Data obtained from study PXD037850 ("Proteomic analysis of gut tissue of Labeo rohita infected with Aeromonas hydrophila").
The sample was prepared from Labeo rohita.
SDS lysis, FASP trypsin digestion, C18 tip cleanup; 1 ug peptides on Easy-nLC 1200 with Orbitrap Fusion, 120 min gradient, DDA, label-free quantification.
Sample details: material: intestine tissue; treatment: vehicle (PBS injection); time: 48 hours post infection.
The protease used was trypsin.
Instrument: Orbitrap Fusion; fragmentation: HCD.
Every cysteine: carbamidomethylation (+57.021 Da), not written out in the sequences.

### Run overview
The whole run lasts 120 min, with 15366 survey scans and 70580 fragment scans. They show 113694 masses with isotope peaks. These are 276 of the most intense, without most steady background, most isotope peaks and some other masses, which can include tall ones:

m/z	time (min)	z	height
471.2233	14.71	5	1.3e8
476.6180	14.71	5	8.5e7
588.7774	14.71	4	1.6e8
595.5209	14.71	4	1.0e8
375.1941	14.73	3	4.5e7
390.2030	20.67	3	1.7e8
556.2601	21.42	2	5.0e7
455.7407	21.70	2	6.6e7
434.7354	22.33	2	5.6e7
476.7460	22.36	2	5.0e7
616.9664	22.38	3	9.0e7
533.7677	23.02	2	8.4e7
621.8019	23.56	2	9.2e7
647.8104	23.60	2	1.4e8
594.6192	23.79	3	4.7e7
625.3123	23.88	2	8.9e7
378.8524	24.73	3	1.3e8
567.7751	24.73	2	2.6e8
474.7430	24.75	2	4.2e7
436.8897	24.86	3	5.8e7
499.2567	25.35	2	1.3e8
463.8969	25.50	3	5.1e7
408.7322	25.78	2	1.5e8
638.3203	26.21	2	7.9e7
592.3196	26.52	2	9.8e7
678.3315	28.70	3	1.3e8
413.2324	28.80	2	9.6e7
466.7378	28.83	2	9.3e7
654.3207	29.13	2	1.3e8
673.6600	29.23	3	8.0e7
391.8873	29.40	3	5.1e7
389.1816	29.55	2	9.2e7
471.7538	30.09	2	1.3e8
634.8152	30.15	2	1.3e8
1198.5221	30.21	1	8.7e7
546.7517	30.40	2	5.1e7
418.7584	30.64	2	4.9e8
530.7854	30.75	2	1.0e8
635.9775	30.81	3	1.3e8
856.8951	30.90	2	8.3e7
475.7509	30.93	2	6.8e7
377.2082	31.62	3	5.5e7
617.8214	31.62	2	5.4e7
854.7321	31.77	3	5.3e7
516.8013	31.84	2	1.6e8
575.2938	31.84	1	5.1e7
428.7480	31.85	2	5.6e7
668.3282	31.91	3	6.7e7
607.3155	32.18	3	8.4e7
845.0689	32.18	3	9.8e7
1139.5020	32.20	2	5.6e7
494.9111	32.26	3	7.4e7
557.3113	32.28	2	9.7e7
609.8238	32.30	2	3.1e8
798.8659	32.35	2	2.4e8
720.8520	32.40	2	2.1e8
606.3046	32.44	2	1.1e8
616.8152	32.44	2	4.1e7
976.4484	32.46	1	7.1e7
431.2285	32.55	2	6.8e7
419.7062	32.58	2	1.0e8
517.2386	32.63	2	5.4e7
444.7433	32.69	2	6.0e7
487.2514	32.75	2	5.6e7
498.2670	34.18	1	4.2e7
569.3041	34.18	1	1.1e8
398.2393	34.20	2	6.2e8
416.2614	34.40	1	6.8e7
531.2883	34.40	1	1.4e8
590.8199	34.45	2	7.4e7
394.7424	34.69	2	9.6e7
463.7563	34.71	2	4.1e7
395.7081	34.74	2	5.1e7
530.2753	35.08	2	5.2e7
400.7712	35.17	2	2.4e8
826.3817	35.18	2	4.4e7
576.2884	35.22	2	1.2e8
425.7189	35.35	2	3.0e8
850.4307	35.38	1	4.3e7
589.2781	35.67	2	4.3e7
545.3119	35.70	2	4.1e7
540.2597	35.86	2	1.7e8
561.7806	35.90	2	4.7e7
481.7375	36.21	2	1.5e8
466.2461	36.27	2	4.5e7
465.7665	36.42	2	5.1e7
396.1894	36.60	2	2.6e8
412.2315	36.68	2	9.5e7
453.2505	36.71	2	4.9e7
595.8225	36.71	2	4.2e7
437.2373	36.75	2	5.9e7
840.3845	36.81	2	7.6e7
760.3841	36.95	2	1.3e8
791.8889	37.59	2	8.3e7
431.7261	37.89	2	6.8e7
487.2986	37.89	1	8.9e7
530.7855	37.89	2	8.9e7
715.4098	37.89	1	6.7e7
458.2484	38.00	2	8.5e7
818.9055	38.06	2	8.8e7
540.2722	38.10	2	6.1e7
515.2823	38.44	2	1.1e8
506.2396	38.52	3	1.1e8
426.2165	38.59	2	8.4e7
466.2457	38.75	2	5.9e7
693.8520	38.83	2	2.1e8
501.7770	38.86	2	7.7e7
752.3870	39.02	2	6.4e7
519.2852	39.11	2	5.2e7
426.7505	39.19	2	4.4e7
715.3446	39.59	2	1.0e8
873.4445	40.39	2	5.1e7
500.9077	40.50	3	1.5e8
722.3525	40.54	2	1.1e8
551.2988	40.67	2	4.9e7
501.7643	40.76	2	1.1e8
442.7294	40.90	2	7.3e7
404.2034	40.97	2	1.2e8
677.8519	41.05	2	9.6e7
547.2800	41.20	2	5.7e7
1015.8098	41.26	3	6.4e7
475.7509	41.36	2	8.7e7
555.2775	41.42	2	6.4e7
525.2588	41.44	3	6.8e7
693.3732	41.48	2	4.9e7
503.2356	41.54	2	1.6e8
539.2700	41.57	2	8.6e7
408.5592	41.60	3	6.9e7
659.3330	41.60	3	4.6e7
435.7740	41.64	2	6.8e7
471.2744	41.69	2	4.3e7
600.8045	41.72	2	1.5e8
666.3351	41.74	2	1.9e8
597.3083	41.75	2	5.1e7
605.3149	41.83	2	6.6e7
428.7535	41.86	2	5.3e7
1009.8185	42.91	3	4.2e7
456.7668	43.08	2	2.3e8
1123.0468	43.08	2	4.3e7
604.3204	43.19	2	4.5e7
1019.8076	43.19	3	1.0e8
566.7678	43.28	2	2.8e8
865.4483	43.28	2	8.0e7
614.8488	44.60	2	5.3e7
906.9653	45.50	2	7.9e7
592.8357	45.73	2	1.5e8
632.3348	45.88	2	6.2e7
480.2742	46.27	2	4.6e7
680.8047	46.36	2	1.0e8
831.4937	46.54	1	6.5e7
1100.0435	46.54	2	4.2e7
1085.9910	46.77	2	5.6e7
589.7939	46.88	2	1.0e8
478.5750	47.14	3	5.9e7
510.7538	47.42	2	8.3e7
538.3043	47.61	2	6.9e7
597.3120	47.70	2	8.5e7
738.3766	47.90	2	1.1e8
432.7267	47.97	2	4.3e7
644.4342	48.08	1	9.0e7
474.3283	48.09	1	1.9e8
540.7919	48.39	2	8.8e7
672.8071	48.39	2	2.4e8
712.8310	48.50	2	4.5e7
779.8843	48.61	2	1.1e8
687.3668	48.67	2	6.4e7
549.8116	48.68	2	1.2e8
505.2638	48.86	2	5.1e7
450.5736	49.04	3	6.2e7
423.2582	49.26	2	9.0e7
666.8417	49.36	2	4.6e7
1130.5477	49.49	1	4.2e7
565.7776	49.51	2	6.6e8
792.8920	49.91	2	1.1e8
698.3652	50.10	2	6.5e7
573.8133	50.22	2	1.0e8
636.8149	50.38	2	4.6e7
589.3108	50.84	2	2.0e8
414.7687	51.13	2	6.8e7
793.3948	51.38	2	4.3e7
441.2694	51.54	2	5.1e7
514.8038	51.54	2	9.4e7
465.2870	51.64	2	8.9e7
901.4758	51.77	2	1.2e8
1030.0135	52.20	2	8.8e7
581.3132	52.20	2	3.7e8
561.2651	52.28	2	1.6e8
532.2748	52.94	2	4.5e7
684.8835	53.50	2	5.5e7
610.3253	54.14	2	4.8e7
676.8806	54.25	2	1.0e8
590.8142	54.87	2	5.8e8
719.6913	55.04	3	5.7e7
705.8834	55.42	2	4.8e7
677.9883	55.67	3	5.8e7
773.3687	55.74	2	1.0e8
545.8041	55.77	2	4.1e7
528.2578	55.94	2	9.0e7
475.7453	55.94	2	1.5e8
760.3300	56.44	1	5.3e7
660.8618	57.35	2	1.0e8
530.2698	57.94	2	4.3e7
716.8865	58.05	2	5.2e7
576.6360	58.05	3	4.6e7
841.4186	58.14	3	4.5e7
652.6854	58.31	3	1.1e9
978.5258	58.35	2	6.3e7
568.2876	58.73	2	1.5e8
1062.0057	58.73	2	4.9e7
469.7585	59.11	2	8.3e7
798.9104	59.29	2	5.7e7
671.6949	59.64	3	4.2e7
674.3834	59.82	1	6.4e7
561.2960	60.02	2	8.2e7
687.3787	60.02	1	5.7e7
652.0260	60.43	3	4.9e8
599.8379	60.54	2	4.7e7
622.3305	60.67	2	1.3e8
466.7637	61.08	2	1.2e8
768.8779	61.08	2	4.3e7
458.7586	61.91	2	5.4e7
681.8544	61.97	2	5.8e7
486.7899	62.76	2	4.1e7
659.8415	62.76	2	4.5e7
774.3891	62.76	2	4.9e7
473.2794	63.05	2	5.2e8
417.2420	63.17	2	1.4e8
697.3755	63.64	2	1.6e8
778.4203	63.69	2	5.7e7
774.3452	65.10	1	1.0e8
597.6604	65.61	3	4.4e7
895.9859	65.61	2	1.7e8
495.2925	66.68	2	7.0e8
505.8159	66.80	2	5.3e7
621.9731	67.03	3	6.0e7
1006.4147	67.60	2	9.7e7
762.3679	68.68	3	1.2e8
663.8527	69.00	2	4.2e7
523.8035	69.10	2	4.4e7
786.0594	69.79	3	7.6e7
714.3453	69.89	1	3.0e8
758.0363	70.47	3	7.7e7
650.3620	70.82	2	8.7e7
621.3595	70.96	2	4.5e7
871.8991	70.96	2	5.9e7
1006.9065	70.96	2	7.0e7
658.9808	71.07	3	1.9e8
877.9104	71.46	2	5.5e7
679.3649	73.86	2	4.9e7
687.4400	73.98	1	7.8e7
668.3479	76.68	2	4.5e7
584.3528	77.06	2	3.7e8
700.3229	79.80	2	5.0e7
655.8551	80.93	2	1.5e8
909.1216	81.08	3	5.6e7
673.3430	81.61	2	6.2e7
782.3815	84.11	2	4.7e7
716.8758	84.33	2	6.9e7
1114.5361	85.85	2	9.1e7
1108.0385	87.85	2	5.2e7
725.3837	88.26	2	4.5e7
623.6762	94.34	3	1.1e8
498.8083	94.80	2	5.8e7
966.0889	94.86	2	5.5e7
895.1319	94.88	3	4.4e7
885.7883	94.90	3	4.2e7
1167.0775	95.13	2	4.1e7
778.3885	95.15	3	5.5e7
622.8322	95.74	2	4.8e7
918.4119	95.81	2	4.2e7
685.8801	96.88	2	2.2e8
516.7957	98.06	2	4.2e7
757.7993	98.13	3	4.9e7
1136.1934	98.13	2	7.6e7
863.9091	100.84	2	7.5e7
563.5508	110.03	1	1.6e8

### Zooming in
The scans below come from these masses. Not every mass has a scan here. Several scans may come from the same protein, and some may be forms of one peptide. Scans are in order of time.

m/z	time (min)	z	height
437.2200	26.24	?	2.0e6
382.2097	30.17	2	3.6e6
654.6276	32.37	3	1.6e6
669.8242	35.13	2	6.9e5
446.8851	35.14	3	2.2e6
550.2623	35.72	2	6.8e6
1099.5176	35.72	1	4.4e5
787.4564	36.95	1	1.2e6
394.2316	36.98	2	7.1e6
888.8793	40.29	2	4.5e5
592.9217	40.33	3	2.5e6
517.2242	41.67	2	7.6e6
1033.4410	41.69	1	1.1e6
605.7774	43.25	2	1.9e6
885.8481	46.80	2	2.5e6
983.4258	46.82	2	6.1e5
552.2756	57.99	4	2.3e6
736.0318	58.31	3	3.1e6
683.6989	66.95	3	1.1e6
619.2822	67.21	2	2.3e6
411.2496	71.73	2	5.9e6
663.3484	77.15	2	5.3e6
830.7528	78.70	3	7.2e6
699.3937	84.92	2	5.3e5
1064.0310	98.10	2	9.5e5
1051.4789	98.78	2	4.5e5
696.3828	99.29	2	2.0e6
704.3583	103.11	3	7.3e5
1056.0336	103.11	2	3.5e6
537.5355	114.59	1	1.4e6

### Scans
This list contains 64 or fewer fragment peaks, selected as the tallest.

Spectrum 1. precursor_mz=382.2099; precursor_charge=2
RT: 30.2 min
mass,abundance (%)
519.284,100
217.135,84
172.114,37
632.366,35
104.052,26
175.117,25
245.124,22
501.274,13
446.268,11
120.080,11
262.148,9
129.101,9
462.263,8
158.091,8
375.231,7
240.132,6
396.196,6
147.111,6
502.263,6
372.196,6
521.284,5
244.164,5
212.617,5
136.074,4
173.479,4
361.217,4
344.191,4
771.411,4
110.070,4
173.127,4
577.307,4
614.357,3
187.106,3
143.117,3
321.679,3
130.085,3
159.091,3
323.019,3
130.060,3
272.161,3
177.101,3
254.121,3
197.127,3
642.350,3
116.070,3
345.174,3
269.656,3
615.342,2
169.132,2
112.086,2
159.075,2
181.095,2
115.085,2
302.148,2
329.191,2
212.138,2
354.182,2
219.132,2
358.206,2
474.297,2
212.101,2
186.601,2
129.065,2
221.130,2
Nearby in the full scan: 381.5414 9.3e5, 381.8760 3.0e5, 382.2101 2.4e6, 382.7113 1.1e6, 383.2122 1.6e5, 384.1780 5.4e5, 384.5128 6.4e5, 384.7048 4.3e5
Top candidate: MLGTVSR (very high, 99%)
Protein: Cytochrome c oxidase subunit NDUFA4 (ROHU_029229, A0A498LZY1)
Marked peaks: 104.052 is imm M, 112.086 is imm R-NH3, 158.091 is y(1)-NH3, 159.075 is int GT, 175.117 is y(1), 187.106 is int VS, 217.135 is a(2), 245.124 is y(2)-NH3, 262.148 is y(2), 302.148 is b(3), 344.191 is y(3)-NH3, 345.174 is int GTVS, 361.217 is y(3), 462.263 is y(4), 501.274 is y(5)-H2O, 502.263 is b(5), 519.284 is y(5), 614.357 is y(6)-H2O, 615.342 is y(6)-NH3, 632.366 is y(6)
Probably mixed in: TNRPPMALSR, 3+, precursor 381.54. Ions: 372.196 is b(3), 375.231 is y(3), 446.268 is y(4), 577.307 is y(5), 771.411 is y(7)

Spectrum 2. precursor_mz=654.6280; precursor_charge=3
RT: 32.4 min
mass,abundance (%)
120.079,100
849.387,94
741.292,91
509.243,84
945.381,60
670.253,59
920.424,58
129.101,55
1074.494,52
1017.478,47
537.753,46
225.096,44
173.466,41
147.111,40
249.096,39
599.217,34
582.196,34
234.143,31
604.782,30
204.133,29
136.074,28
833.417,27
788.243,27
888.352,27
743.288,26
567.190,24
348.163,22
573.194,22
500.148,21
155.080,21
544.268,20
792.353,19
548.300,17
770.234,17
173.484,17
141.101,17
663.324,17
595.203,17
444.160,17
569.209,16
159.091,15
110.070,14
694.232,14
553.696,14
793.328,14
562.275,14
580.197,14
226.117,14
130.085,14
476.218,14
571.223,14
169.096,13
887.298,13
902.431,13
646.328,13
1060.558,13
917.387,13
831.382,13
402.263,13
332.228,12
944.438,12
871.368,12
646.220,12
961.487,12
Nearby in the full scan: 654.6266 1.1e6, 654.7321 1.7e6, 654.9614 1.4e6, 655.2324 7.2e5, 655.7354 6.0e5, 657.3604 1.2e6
Top candidate: SHCDVAAFGPAGEDSEKGK (very high, 99%)
Protein: protein O-GlcNAcase (ROHU_036697, A0A498MT67)
Marked peaks: 110.070 is imm H, 120.079 is imm F, 129.101 is y(1)-H2O, 130.085 is y(1)-NH3, 141.101 is int PA-CO, 147.111 is y(1), 155.080 is int GP, 169.096 is int PA, 204.133 is y(2), 225.096 is b(2), 226.117 is int GPA, 332.228 is y(3), 500.148 is b(4), 509.243 is y(10)++, 537.753 is y(11)++, 548.300 is y(5), 571.223 is a(5), 599.217 is b(5), 663.324 is y(6), 670.253 is b(6), 741.292 is b(7), 831.382 is y(8)-H2O, 849.387 is y(8), 888.352 is b(8), 917.387 is a(9), 920.424 is y(9), 945.381 is b(9), 1017.478 is y(10), 1074.494 is y(11)

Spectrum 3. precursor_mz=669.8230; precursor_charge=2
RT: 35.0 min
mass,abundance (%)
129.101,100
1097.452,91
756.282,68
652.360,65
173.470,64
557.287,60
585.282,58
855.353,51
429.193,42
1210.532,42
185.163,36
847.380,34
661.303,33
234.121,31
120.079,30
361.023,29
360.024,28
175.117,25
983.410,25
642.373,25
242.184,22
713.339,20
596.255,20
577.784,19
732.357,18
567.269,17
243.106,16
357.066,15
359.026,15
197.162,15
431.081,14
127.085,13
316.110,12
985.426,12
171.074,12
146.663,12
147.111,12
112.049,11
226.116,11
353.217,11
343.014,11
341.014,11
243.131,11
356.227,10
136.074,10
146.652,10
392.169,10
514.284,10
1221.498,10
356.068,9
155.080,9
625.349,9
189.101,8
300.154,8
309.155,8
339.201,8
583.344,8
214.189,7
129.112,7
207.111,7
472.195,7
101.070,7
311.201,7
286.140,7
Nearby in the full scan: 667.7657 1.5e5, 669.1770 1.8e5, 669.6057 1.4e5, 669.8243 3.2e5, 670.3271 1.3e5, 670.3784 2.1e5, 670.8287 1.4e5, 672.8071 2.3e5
Top candidate: KLNQVCGFGCR (very high, 99%)
Protein: protein O-GlcNAcase (ROHU_036697, A0A498MT67)
Marked peaks: 101.070 is imm Q, 120.079 is imm F, 129.112 is imm R, 175.117 is y(1), 214.189 is a(2), 242.184 is b(2), 339.201 is b(3)-NH3, 356.227 is b(3), 392.169 is y(3), 596.255 is y(5), 661.303 is precursor-NH3++, 756.282 is y(6), 855.353 is y(7), 983.410 is y(8), 1097.452 is y(9), 1210.532 is y(10)

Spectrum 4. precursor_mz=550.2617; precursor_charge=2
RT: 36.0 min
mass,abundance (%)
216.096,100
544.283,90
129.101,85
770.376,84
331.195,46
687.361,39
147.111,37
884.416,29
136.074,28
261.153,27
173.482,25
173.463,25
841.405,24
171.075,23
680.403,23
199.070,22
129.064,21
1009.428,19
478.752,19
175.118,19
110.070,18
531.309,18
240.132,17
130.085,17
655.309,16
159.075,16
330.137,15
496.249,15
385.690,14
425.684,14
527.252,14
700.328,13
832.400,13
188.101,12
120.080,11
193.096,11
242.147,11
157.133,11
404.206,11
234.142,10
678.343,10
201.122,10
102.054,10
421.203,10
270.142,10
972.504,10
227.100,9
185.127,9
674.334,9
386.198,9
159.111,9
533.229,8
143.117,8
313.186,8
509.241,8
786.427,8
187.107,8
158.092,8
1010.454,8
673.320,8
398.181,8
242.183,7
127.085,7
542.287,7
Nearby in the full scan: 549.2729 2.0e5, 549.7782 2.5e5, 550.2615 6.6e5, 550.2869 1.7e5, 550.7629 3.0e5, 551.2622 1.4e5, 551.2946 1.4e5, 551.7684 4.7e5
Top candidate: TNNPEPWNK (very high, 99%)
Protein: Cytochrome c oxidase subunit NDUFA4 (ROHU_029229, A0A498LZY1)
Marked peaks: 102.054 is imm E, 129.101 is y(1)-H2O, 130.085 is y(1)-NH3, 147.111 is y(1), 188.101 is a(2), 199.070 is b(2)-NH3, 216.096 is b(2), 261.153 is y(2), 330.137 is b(3), 385.690 is y(6)++, 398.181 is int PWN, 527.252 is y(4)-NH3, 544.283 is y(4), 655.309 is y(5)-H2O, 673.320 is y(5), 770.376 is y(6), 884.416 is y(7)

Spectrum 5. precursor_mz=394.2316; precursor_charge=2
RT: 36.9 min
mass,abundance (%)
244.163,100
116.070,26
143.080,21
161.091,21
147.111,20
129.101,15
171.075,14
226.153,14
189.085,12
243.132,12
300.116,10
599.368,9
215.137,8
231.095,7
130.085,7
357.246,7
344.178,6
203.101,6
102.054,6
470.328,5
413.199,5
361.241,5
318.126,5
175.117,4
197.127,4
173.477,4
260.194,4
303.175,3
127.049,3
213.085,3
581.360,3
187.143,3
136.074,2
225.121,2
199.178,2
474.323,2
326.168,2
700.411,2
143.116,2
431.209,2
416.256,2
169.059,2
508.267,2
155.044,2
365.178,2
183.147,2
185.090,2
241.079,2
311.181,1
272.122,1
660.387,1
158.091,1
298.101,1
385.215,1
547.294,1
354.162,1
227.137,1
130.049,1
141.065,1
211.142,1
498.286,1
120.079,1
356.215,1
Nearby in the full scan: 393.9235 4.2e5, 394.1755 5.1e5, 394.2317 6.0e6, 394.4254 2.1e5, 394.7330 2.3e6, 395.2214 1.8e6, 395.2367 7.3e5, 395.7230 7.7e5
Top candidate: STELIPK (very high, 99%)
Protein: protein O-GlcNAcase (ROHU_036697, A0A498MT67)
Marked peaks: 102.054 is imm E, 129.101 is y(1)-H2O, 130.085 is y(1)-NH3, 147.111 is y(1), 161.091 is a(2), 171.075 is b(2)-H2O, 183.147 is int IP-CO, 189.085 is b(2), 203.101 is int TE-CO, 211.142 is int IP, 213.085 is int TE-H2O, 215.137 is int EL-CO, 225.121 is int EL-H2O, 226.153 is y(2)-H2O, 227.137 is y(2)-NH3, 231.095 is int TE, 243.132 is int EL, 244.163 is y(2), 300.116 is b(3)-H2O, 318.126 is b(3), 326.168 is int TEL-H2O, 344.178 is int TEL, 356.215 is int ELI, 357.246 is y(3), 413.199 is b(4)-H2O, 431.209 is b(4), 470.328 is y(4), 581.360 is y(5)-H2O, 599.368 is y(5), 700.411 is y(6)

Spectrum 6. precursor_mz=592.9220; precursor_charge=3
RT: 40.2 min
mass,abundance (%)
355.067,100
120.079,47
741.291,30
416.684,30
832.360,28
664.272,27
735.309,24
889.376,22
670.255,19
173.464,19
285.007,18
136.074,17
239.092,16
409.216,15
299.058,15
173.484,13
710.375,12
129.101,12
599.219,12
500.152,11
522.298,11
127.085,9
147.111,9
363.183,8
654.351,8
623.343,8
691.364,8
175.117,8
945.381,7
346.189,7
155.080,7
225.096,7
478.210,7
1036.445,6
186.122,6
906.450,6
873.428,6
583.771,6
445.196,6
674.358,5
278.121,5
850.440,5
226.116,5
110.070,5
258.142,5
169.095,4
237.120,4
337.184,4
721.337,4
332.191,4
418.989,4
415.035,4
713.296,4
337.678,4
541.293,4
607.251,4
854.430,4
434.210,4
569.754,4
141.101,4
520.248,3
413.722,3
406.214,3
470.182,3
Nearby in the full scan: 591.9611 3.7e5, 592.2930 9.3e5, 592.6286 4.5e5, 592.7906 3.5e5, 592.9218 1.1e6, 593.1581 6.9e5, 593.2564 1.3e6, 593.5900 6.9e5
Relative to scan 2, the neutral mass is about 185.12 Da lighter. Shared peaks include that scan's b(2), b(4), b(5), b(6), b(7), b(9) and y(1). Moved by the same mass: that scan's y(5) to 363.183 (y(3) here), y(6) to 478.210 (y(4) here), y(8) to 664.272 (y(6) here), y(9) to 735.309 (y(7) here), y(10) to 832.360 (y(8) here).
Top candidate: SHCDVAAFGPAGEDSEK (very high, 99%)
Protein: protein O-GlcNAcase (ROHU_036697, A0A498MT67)
Marked peaks: 110.070 is imm H, 120.079 is imm F, 127.085 is int GP-CO, 129.101 is y(1)-H2O, 141.101 is int PA-CO, 147.111 is y(1), 155.080 is int GP, 169.095 is int PA, 225.096 is b(2), 226.116 is int GPA, 258.142 is y(2)-H2O, 363.183 is y(3), 416.684 is y(8)++, 445.196 is y(9)++, 470.182 is int PAGED, 478.210 is y(4), 500.152 is b(4), 599.219 is b(5), 607.251 is y(5), 664.272 is y(6), 670.255 is b(6), 713.296 is a(7), 735.309 is y(7), 741.291 is b(7), 832.360 is y(8), 889.376 is y(9), 945.381 is b(9), 1036.445 is y(10)

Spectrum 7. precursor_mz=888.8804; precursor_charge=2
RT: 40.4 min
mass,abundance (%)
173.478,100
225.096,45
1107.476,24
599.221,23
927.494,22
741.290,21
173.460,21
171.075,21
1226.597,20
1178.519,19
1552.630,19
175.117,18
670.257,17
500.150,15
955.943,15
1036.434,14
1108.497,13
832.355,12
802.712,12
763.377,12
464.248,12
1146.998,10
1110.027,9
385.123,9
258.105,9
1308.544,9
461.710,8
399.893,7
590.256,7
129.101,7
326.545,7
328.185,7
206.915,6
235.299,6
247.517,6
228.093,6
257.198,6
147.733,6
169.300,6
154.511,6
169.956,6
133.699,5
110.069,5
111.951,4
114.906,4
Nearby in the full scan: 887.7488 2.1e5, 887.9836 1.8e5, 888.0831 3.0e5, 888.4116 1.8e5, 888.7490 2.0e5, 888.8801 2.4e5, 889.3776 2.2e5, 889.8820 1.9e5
Same neutral mass as scan 6, in a different charge state and at about the same time. Shared peaks include that scan's b(2), b(4), b(5), b(6), b(7), y(8) and y(10).
Top candidate: SHCDVAAFGPAGEDSEK (high, 90%)
Protein: protein O-GlcNAcase (ROHU_036697, A0A498MT67)
Marked peaks: 110.069 is imm H, 129.101 is y(1)-H2O, 225.096 is b(2), 258.105 is int AGE, 385.123 is b(3), 500.150 is b(4), 599.221 is b(5), 670.257 is b(6), 741.290 is b(7), 832.355 is y(8), 1036.434 is y(10), 1107.476 is y(11), 1178.519 is y(12), 1552.630 is y(15)

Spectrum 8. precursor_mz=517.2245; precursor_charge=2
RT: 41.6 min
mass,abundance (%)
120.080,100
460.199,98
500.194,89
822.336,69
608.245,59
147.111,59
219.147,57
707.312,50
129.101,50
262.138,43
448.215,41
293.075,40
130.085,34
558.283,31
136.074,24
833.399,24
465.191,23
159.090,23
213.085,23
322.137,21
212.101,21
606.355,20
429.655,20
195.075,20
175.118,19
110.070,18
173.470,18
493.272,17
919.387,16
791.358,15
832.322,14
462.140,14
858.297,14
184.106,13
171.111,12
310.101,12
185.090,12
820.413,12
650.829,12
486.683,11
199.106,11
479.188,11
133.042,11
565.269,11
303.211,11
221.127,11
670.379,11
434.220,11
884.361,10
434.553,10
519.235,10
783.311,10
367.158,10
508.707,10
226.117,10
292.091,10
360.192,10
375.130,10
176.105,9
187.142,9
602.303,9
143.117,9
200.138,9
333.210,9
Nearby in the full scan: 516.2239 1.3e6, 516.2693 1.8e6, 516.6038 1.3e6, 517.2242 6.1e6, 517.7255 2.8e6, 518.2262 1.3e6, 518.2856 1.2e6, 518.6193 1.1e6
Top candidate: NPDVCWDK (very high, 99%)
Protein: Cytochrome c oxidase subunit NDUFA4 (ROHU_029229, A0A498LZY1)
Marked peaks: 129.101 is y(1)-H2O, 130.085 is y(1)-NH3, 133.042 is imm C(cam), 147.111 is y(1), 159.090 is imm W, 184.106 is a(2), 195.075 is b(2)-NH3, 212.101 is b(2), 262.138 is y(2), 310.101 is b(3)-NH3, 375.130 is int DVC, 448.215 is y(3), 460.199 is y(7)++, 462.140 is int CWD, 508.707 is precursor-NH3++, 608.245 is y(4), 707.312 is y(5), 822.336 is y(6), 919.387 is y(7)

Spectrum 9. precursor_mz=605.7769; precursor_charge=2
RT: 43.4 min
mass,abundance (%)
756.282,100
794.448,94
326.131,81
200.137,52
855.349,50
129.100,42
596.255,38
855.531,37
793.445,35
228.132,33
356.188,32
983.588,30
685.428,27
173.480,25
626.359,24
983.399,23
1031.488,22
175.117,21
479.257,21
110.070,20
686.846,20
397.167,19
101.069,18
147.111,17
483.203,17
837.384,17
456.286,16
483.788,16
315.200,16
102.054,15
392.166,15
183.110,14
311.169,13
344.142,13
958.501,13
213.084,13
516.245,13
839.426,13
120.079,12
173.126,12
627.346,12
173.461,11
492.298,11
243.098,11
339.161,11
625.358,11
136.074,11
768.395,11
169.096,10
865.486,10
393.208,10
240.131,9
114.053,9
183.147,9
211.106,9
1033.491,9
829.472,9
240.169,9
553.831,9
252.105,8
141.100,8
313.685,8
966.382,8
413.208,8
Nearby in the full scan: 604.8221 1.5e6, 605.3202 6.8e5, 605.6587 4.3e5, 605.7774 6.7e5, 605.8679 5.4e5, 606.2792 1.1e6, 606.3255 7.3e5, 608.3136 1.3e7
Against scan 3, the neutral mass is about 128.09 Da lighter. The peaks in common include that scan's y(1), y(3), y(5), y(6), y(7) and y(8). Moved by the same mass: scan 3's b(3) to 228.132 (b(2) here).
Top candidate: LNQVCGFGCR (very high, 99%)
Protein: protein O-GlcNAcase (ROHU_036697, A0A498MT67)
Marked peaks: 101.069 is imm Q, 120.079 is imm F, 175.117 is y(1), 200.137 is a(2), 211.106 is b(2)-NH3, 228.132 is b(2), 339.161 is b(3)-NH3, 356.188 is b(3), 392.166 is y(3), 596.255 is y(5), 756.282 is y(6), 855.349 is y(7), 966.382 is y(8)-NH3, 983.399 is y(8)

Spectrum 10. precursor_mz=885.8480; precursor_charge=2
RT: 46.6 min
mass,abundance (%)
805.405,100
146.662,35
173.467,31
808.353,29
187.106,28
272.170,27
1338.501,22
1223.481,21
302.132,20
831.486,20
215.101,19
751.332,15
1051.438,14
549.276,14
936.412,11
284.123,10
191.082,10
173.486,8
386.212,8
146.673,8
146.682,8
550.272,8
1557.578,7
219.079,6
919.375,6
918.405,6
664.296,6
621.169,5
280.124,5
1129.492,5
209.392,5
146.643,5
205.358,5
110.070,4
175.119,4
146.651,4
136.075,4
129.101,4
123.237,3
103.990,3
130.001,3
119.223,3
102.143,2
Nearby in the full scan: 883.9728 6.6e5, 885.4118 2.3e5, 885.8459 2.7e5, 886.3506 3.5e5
Top candidate: DVSMDGDDQGSDYNPR (very high, 99%)
Protein: protein O-GlcNAcase (ROHU_036697, A0A498MT67)
Marked peaks: 136.075 is imm Y, 175.119 is y(1), 187.106 is a(2), 191.082 is int SM-CO, 215.101 is b(2), 219.079 is int SM, 272.170 is y(2), 284.123 is b(3)-H2O, 302.132 is b(3), 386.212 is y(3), 549.276 is y(4), 664.296 is y(5), 751.332 is y(6), 808.353 is y(7), 918.405 is y(8)-H2O, 936.412 is y(8), 1051.438 is y(9), 1223.481 is y(11), 1338.501 is y(12)

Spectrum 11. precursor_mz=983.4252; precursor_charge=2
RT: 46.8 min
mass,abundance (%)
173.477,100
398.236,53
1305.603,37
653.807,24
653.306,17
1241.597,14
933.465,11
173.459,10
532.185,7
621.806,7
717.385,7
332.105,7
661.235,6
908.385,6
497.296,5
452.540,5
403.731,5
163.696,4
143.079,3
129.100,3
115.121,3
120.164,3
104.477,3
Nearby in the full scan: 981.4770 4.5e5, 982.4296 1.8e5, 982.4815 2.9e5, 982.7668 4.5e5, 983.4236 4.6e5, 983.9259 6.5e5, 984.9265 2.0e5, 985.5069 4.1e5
Top candidate: EASDEEPM(+15.99)QTDGYVPGPK (high, 90%)
Protein: protein O-GlcNAcase (ROHU_036697, A0A498MT67)
Marked peaks: 129.100 is y(1)-H2O, 332.105 is int SDE, 398.236 is y(4), 532.185 is b(5), 653.306 is y(12)++, 653.807 is y(12)++ 13C, 661.235 is b(6), 717.385 is y(7), 933.465 is y(9), 1305.603 is y(12)

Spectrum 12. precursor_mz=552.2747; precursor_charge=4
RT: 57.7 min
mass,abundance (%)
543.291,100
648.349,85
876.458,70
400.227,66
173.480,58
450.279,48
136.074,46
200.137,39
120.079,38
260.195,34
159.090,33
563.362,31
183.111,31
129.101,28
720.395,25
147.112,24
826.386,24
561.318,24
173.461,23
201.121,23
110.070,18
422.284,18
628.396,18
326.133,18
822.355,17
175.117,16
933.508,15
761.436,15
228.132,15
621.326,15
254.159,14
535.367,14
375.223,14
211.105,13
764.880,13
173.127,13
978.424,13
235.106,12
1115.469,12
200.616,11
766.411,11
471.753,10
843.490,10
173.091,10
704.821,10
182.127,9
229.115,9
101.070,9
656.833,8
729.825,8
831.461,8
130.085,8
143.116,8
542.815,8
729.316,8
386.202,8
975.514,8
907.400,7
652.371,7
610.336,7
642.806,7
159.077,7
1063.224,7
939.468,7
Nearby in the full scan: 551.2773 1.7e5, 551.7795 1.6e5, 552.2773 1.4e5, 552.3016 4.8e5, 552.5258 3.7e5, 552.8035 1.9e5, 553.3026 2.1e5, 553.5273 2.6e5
Top candidate: RPPVIWDNIHANDYDPQR (very high, 99%)
Protein: protein O-GlcNAcase (ROHU_036697, A0A498MT67)
Marked peaks: 101.070 is imm Q, 110.070 is imm H, 136.074 is imm Y, 159.090 is imm W, 175.117 is y(1), 200.616 is y(3)++, 254.159 is b(2), 375.223 is b(6)++, 400.227 is y(3), 422.284 is a(4), 450.279 is b(4), 535.367 is a(5), 563.362 is b(5), 729.316 is y(12)++, 764.880 is b(13)++, 822.355 is y(13)++, 978.424 is y(8), 1115.469 is y(9)

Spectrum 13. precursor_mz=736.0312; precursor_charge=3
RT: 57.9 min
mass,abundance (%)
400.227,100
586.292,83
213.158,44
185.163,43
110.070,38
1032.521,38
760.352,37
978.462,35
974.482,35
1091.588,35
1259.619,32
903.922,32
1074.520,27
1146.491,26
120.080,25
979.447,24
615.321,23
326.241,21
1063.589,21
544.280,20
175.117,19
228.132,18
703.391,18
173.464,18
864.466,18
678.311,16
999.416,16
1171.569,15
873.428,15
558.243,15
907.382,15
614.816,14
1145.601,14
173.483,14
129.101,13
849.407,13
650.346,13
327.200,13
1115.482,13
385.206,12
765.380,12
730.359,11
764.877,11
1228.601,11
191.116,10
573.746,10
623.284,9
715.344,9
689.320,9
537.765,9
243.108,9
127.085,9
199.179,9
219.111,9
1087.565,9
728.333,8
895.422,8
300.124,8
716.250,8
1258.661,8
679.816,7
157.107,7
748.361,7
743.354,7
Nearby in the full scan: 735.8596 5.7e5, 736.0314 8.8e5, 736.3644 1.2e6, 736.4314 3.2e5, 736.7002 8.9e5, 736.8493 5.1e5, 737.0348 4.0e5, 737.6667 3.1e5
The same neutral mass as scan 12, in a different charge state and at about the same time. The peaks in common include that scan's b(13)++, y(1), y(3) and y(9).
Top candidate: RPPVIWDNIHANDYDPQR (high, 90%)
Protein: protein O-GlcNAcase (ROHU_036697, A0A498MT67)
Marked peaks: 110.070 is imm H, 157.107 is y(1)-H2O, 175.117 is y(1), 400.227 is y(3), 558.243 is y(9)++, 650.346 is b(11)++, 678.311 is y(5), 764.877 is b(13)++, 765.380 is b(13)++ 13C, 864.466 is b(7), 903.922 is b(15)++, 907.382 is y(7), 1063.589 is a(9), 1091.588 is b(9), 1115.482 is y(9)

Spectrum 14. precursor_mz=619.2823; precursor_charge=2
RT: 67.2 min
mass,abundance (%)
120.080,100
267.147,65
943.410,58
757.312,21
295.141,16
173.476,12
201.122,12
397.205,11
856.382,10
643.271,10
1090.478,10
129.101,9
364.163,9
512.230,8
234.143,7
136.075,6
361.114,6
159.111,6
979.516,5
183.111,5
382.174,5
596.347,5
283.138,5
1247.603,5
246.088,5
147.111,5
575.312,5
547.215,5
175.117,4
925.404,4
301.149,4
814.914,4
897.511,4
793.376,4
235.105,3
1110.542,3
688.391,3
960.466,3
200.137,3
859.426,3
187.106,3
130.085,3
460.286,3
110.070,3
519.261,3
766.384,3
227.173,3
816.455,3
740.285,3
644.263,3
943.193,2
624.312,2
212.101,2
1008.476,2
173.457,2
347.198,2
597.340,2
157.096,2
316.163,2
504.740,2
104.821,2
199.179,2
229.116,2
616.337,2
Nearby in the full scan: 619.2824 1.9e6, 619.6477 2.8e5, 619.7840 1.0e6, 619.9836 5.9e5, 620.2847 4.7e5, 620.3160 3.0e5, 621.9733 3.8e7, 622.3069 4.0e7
Top candidate: FFSVNMDYSK (very high, 99%)
Protein: Cytochrome c oxidase subunit NDUFA4 (ROHU_029229, A0A498LZY1)
Marked peaks: 120.080 is imm F, 129.101 is y(1)-H2O, 130.085 is y(1)-NH3, 136.075 is imm Y, 147.111 is y(1), 159.111 is int SV-CO, 187.106 is int SV, 234.143 is y(2), 235.105 is int FS, 246.088 is int NM, 267.147 is a(2), 283.138 is int SVN-H2O, 295.141 is b(2), 301.149 is int SVN, 361.114 is int NMD, 364.163 is b(3)-H2O, 382.174 is b(3), 397.205 is y(3), 512.230 is y(4), 643.271 is y(5), 740.285 is y(6)-NH3, 757.312 is y(6), 856.382 is y(7), 925.404 is y(8)-H2O, 943.410 is y(8), 1090.478 is y(9)

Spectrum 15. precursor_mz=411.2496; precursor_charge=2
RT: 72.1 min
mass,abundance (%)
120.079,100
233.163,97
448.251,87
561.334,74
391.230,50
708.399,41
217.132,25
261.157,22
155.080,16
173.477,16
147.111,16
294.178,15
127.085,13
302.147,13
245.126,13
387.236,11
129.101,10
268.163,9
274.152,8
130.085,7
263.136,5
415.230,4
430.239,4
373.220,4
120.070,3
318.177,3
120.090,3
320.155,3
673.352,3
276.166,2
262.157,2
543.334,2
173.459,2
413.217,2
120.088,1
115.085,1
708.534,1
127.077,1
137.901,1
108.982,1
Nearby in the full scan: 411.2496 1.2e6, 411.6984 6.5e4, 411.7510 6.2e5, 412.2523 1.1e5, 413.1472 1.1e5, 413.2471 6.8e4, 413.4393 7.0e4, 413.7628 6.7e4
Top candidate: LFLGPFK (very high, 99%)
Protein: protein O-GlcNAcase (ROHU_036697, A0A498MT67)
Marked peaks: 120.079 is imm F, 127.085 is int GP-CO, 129.101 is y(1)-H2O, 130.085 is y(1)-NH3, 147.111 is y(1), 155.080 is int GP, 217.132 is int PF-CO, 233.163 is a(2), 245.126 is int PF, 261.157 is b(2), 268.163 is int LGP, 276.166 is y(2)-H2O, 294.178 is y(2), 302.147 is int GPF, 318.177 is int FLG, 373.220 is y(3)-H2O, 391.230 is y(3), 415.230 is int FLGP, 430.239 is y(4)-H2O, 448.251 is y(4), 561.334 is y(5), 708.399 is y(6)

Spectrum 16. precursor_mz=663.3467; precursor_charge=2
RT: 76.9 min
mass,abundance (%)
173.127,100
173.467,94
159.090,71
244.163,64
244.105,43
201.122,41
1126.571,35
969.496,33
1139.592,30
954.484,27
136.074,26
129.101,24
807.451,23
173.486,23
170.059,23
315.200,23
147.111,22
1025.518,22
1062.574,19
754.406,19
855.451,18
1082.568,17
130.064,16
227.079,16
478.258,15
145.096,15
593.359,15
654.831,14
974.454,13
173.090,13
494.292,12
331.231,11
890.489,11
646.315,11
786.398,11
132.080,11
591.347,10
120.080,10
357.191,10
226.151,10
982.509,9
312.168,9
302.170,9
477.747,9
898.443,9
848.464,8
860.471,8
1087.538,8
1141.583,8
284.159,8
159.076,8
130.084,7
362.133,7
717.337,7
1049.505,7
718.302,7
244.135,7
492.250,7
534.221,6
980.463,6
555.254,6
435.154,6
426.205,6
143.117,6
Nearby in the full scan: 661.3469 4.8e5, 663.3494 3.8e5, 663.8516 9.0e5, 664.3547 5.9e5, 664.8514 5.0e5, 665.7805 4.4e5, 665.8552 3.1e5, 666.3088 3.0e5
Top candidate: WGLNTYLYAPK (very high, 99%)
Protein: protein O-GlcNAcase (ROHU_036697, A0A498MT67)
Marked peaks: 129.101 is y(1)-H2O, 130.084 is y(1)-NH3, 136.074 is imm Y, 147.111 is y(1), 159.090 is imm W, 226.151 is y(2)-H2O, 244.105 is b(2), 244.163 is y(2), 315.200 is y(3), 357.191 is b(3), 478.258 is y(4), 555.254 is b(5)-NH3, 591.347 is y(5), 654.831 is precursor-NH3++, 717.337 is b(6)-H2O, 754.406 is y(6), 855.451 is y(7), 969.496 is y(8), 1082.568 is y(9), 1139.592 is y(10)
Probably mixed in: TVTAM(+15.99)DVVYALK, 2+, precursor 663.85. Ions: 201.122 is b(2), 302.170 is b(3), 331.231 is y(3), 494.292 is y(4), 593.359 is y(5), 807.451 is y(7), 954.484 is y(8), 1025.518 is y(9), 1126.571 is y(10)

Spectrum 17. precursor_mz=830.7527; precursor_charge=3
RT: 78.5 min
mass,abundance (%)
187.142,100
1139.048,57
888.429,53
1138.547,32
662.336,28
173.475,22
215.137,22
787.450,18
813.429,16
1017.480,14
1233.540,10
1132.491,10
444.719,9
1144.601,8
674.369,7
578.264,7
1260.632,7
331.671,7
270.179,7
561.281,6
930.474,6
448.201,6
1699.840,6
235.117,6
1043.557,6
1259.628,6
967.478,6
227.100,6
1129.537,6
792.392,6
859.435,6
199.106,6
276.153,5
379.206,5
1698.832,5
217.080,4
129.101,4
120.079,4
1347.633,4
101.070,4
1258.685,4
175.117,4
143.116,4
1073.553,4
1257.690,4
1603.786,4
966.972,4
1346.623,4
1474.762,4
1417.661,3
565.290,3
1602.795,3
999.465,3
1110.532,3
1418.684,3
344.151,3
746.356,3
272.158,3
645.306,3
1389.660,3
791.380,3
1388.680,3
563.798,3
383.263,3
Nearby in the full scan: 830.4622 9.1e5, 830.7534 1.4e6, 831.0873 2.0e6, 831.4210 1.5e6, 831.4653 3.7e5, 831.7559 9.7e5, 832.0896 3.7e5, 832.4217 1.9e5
Top candidate: TLGGQTPHPALALTDEPEPWGFR (very high, 99%)
Protein: protein O-GlcNAcase (ROHU_036697, A0A498MT67)
Marked peaks: 101.070 is imm Q, 120.079 is imm F, 175.117 is y(1), 187.142 is a(2), 199.106 is int TP, 215.137 is b(2), 217.080 is int TD, 227.100 is int EP, 235.117 is int PH, 272.158 is b(3), 331.671 is y(5)++, 344.151 is int GGQT, 379.206 is y(3), 444.719 is y(7)++, 563.798 is b(12)-H2O++, 645.306 is y(5)-NH3, 662.336 is y(5), 791.380 is y(6), 792.392 is b(8), 888.429 is y(7), 966.972 is y(17)++, 967.478 is y(17)++ 13C, 999.465 is y(8)-H2O, 1129.537 is y(21)-H2O++, 1132.491 is y(9), 1138.547 is y(21)++, 1139.048 is y(21)++ 13C, 1144.601 is b(12), 1233.540 is y(10), 1257.690 is b(13), 1258.685 is b(13) 13C, 1346.623 is y(11), 1347.633 is y(11) 13C, 1417.661 is y(12), 1602.795 is b(16), 1603.786 is b(16) 13C, 1698.832 is y(15), 1699.840 is b(17)

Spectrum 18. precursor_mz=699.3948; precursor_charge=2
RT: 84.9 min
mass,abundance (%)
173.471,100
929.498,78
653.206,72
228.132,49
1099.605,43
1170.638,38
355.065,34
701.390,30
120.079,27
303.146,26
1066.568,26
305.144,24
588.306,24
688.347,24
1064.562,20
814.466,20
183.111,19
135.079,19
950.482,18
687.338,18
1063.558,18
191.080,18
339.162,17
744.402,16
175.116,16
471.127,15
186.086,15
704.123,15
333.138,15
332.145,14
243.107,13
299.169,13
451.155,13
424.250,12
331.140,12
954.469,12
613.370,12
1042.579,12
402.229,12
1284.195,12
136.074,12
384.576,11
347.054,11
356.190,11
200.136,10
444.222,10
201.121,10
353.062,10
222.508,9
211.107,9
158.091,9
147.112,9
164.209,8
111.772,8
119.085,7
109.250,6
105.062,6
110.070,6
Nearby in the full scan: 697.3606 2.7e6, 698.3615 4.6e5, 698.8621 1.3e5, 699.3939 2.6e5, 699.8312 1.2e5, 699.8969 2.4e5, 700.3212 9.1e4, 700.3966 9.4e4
Top candidate: LNAGIDILWTGPK (very high, 99%)
Protein: protein O-GlcNAcase (ROHU_036697, A0A498MT67)
Marked peaks: 147.112 is y(1), 200.136 is a(2), 211.107 is b(2)-NH3, 228.132 is b(2), 243.107 is int NAG, 299.169 is b(3), 339.162 is b(4)-NH3, 356.190 is b(4), 402.229 is y(4), 588.306 is y(5), 701.390 is y(6), 814.466 is y(7), 929.498 is y(8), 1042.579 is y(9), 1099.605 is y(10), 1170.638 is y(11)

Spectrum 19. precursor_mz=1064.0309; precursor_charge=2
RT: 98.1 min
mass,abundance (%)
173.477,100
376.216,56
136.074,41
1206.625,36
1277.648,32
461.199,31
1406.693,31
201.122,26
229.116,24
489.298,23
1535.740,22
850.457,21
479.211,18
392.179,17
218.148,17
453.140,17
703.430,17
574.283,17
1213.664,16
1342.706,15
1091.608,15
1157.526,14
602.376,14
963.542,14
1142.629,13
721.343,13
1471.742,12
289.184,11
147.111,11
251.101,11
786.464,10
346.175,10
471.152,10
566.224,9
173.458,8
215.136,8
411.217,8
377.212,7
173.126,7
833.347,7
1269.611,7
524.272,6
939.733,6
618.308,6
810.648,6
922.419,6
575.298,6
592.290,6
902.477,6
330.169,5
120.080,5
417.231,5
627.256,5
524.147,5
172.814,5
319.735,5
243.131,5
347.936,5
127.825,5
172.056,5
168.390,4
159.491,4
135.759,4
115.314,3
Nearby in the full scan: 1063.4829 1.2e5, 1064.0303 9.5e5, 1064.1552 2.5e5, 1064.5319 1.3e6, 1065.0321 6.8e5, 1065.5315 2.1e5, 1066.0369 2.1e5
Top candidate: DLYSLEEADQLM(+15.99)TLISAAK (very high, 99%)
Protein: protein O-GlcNAcase (ROHU_036697, A0A498MT67)
Marked peaks: 136.074 is imm Y, 147.111 is y(1), 201.122 is a(2), 215.136 is int TL, 218.148 is y(2), 229.116 is b(2), 243.131 is int LE, 251.101 is int YS, 289.184 is y(3), 376.216 is y(4), 392.179 is b(3), 461.199 is b(4)-H2O, 479.211 is b(4), 489.298 is y(5), 574.283 is b(5)-H2O, 592.290 is b(5), 602.376 is y(6), 703.430 is y(7), 721.343 is b(6), 786.464 is y(8)-CH4SO, 850.457 is y(8), 963.542 is y(9), 1091.608 is y(10), 1142.629 is y(11)-CH4SO, 1206.625 is y(11), 1213.664 is y(12)-CH4SO, 1277.648 is y(12), 1342.706 is y(13)-CH4SO, 1406.693 is y(13), 1471.742 is y(14)-CH4SO, 1535.740 is y(14)

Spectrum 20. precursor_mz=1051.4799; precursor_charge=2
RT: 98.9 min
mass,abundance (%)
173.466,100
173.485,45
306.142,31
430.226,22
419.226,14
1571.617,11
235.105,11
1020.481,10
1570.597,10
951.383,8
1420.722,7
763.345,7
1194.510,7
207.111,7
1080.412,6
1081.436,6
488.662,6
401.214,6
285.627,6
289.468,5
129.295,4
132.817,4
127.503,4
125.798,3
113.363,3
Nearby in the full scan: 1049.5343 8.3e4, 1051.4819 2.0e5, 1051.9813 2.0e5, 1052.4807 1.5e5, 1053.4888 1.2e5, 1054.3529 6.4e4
Top candidate: SFALLFDDIETEMCPADK (high, 90%)
Protein: protein O-GlcNAcase (ROHU_036697, A0A498MT67)
Marked peaks: 207.111 is a(2), 235.105 is b(2), 306.142 is b(3), 401.214 is b(4)-H2O, 419.226 is b(4), 430.226 is y(4), 951.383 is y(8)

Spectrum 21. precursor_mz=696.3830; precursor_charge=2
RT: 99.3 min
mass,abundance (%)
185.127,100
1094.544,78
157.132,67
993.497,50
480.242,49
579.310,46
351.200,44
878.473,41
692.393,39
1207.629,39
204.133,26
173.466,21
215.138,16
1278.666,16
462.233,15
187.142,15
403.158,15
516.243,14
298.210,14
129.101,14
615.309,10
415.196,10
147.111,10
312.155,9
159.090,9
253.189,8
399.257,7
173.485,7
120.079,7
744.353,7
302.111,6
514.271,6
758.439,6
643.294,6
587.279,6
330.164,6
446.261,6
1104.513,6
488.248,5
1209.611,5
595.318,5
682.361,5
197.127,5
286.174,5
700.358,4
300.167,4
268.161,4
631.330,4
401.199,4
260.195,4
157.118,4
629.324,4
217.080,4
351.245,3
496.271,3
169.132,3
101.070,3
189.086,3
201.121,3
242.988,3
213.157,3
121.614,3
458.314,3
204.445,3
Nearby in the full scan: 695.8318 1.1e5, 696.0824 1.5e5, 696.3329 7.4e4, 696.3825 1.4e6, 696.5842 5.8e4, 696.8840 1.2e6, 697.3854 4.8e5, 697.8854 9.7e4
Top candidate: LALTDWLVEFGK (very high, 99%)
Protein: protein O-GlcNAcase (ROHU_036697, A0A498MT67)
Marked peaks: 120.079 is imm F, 129.101 is y(1)-H2O, 147.111 is y(1), 157.132 is a(2), 159.090 is imm W, 185.127 is b(2), 187.142 is int LT-CO, 189.086 is int TD-CO, 197.127 is int LT-H2O, 204.133 is y(2), 213.157 is int LV, 215.138 is int LT, 217.080 is int TD, 268.161 is int ALT-H2O, 286.174 is int ALT, 298.210 is b(3), 300.167 is int WL, 302.111 is int DW, 312.155 is int LTD-H2O, 330.164 is int LTD, 351.200 is y(3), 399.257 is b(4), 401.199 is int ALTD, 403.158 is int TDW, 415.196 is int DWL, 462.233 is y(4)-H2O, 480.242 is y(4), 488.248 is y(8)-H2O++, 496.271 is b(5)-H2O, 516.243 is int LTDW, 579.310 is y(5), 595.318 is y(10)-H2O++, 692.393 is y(6), 700.358 is b(6), 878.473 is y(7), 993.497 is y(8), 1094.544 is y(9), 1207.629 is y(10), 1278.666 is y(11)

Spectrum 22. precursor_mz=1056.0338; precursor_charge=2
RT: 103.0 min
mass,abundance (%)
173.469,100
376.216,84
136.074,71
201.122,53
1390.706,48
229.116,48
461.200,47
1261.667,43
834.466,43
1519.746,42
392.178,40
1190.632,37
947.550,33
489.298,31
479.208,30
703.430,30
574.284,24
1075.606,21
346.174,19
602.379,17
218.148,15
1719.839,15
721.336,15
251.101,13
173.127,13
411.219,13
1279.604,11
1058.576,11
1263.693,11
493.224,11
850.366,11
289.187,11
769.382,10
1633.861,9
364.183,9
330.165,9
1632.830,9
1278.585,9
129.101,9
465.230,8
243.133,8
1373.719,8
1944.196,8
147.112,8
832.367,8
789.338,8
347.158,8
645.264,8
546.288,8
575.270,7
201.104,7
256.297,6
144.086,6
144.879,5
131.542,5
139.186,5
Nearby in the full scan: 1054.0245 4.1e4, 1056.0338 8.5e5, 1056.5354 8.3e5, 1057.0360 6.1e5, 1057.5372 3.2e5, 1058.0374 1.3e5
Relative to scan 19, the neutral mass is about 15.99 Da lighter. Shared peaks include scan 19's b(6), y(1), y(2), y(3), y(4), y(5), y(6) and y(7). Shifted by that mass: that scan's y(8) to 834.466, y(9) to 947.550, y(10) to 1075.606, y(11) to 1190.632, y(12) to 1261.667.
Top candidate: DLYSLEEADQLMTLISAAK (very high, 99%)
Protein: protein O-GlcNAcase (ROHU_036697, A0A498MT67)
Marked peaks: 129.101 is y(1)-H2O, 136.074 is imm Y, 147.112 is y(1), 201.122 is a(2), 218.148 is y(2), 229.116 is b(2), 243.133 is int LE, 251.101 is int YS, 289.187 is y(3), 330.165 is int SLE, 346.174 is int LMT, 364.183 is a(3), 376.216 is y(4), 392.178 is b(3), 461.200 is b(4)-H2O, 479.208 is b(4), 489.298 is y(5), 493.224 is int YSLE, 574.284 is b(5)-H2O, 602.379 is y(6), 703.430 is y(7), 721.336 is b(6), 832.367 is b(7)-H2O, 834.466 is y(8), 850.366 is b(7), 947.550 is y(9), 1058.576 is y(10)-NH3, 1075.606 is y(10), 1190.632 is y(11), 1261.667 is y(12), 1390.706 is y(13), 1519.746 is y(14), 1632.830 is y(15), 1719.839 is y(16)

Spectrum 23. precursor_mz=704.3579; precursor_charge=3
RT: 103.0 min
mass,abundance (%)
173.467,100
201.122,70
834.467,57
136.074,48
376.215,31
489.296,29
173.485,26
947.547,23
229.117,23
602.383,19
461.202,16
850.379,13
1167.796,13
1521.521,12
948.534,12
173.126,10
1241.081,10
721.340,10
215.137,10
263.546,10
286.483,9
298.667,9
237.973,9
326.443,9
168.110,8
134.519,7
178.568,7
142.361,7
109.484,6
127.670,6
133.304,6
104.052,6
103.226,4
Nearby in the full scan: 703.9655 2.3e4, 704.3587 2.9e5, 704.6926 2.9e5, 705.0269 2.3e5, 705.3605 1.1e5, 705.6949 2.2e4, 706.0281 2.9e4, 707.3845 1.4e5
The same neutral mass as scan 22, at another charge and at about the same time. The peaks in common include that scan's b(2), b(6), b(7), y(4), y(5), y(6), y(8) and y(9).
Top candidate: DLYSLEEADQLMTLISAAK (high, 90%)
Protein: protein O-GlcNAcase (ROHU_036697, A0A498MT67)
Marked peaks: 104.052 is imm M, 136.074 is imm Y, 201.122 is a(2), 215.137 is int TL, 229.117 is b(2), 376.215 is y(4), 461.202 is b(4)-H2O, 489.296 is y(5), 602.383 is y(6), 721.340 is b(6), 834.467 is y(8), 850.379 is b(7), 947.547 is y(9)

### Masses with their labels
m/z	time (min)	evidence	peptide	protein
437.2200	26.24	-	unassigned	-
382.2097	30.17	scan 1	MLGTVSR	Cytochrome c oxidase subunit NDUFA4 (A0A498LZY1)
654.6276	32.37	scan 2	SHCDVAAFGPAGEDSEKGK	protein O-GlcNAcase (A0A498MT67)
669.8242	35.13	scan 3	KLNQVCGFGCR	protein O-GlcNAcase (A0A498MT67)
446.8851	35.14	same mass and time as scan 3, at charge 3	KLNQVCGFGCR	protein O-GlcNAcase (A0A498MT67)
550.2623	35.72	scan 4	TNNPEPWNK	Cytochrome c oxidase subunit NDUFA4 (A0A498LZY1)
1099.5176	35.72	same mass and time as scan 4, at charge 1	TNNPEPWNK	Cytochrome c oxidase subunit NDUFA4 (A0A498LZY1)
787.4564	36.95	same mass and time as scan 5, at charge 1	STELIPK	protein O-GlcNAcase (A0A498MT67)
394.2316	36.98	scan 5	STELIPK	protein O-GlcNAcase (A0A498MT67)
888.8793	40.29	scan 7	SHCDVAAFGPAGEDSEK	protein O-GlcNAcase (A0A498MT67)
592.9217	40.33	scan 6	SHCDVAAFGPAGEDSEK	protein O-GlcNAcase (A0A498MT67)
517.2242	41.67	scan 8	NPDVCWDK	Cytochrome c oxidase subunit NDUFA4 (A0A498LZY1)
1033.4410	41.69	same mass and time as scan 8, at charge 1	NPDVCWDK	Cytochrome c oxidase subunit NDUFA4 (A0A498LZY1)
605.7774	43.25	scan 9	LNQVCGFGCR	protein O-GlcNAcase (A0A498MT67)
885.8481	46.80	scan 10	DVSMDGDDQGSDYNPR	protein O-GlcNAcase (A0A498MT67)
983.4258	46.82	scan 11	EASDEEPM(+15.99)QTDGYVPGPK	protein O-GlcNAcase (A0A498MT67)
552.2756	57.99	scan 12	RPPVIWDNIHANDYDPQR	protein O-GlcNAcase (A0A498MT67)
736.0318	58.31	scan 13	RPPVIWDNIHANDYDPQR	protein O-GlcNAcase (A0A498MT67)
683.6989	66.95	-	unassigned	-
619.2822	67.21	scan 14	FFSVNMDYSK	Cytochrome c oxidase subunit NDUFA4 (A0A498LZY1)
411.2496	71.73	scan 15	LFLGPFK	protein O-GlcNAcase (A0A498MT67)
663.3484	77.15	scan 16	WGLNTYLYAPK	protein O-GlcNAcase (A0A498MT67)
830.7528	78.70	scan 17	TLGGQTPHPALALTDEPEPWGFR	protein O-GlcNAcase (A0A498MT67)
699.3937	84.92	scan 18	LNAGIDILWTGPK	protein O-GlcNAcase (A0A498MT67)
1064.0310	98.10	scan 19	DLYSLEEADQLM(+15.99)TLISAAK	protein O-GlcNAcase (A0A498MT67)
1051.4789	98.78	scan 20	SFALLFDDIETEMCPADK	protein O-GlcNAcase (A0A498MT67)
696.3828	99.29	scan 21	LALTDWLVEFGK	protein O-GlcNAcase (A0A498MT67)
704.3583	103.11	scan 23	DLYSLEEADQLMTLISAAK	protein O-GlcNAcase (A0A498MT67)
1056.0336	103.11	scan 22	DLYSLEEADQLMTLISAAK	protein O-GlcNAcase (A0A498MT67)
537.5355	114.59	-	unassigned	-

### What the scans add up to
- Scans 1, 4, 8 and 14: 4 peptides of Cytochrome c oxidase subunit NDUFA4 (ROHU_029229, A0A498LZY1). These scans cover residues 1-7, 40-56 and 65-74 of its 82 residues.
- Scans 2, 3, 5, 6, 7, 9, 10, 11, 12, 13, 15, 16, 17, 18, 19, 20, 21, 22 and 23: 15 peptides of protein O-GlcNAcase (ROHU_036697, A0A498MT67). These scans cover residues 1045-1055, 1066-1084, 1114-1142, 1198-1210, 1230-1254, 1257-1263, 1295-1310, 1315-1326, 1341-1358, 1402-1420 and 1475-1497 of its 1686 residues.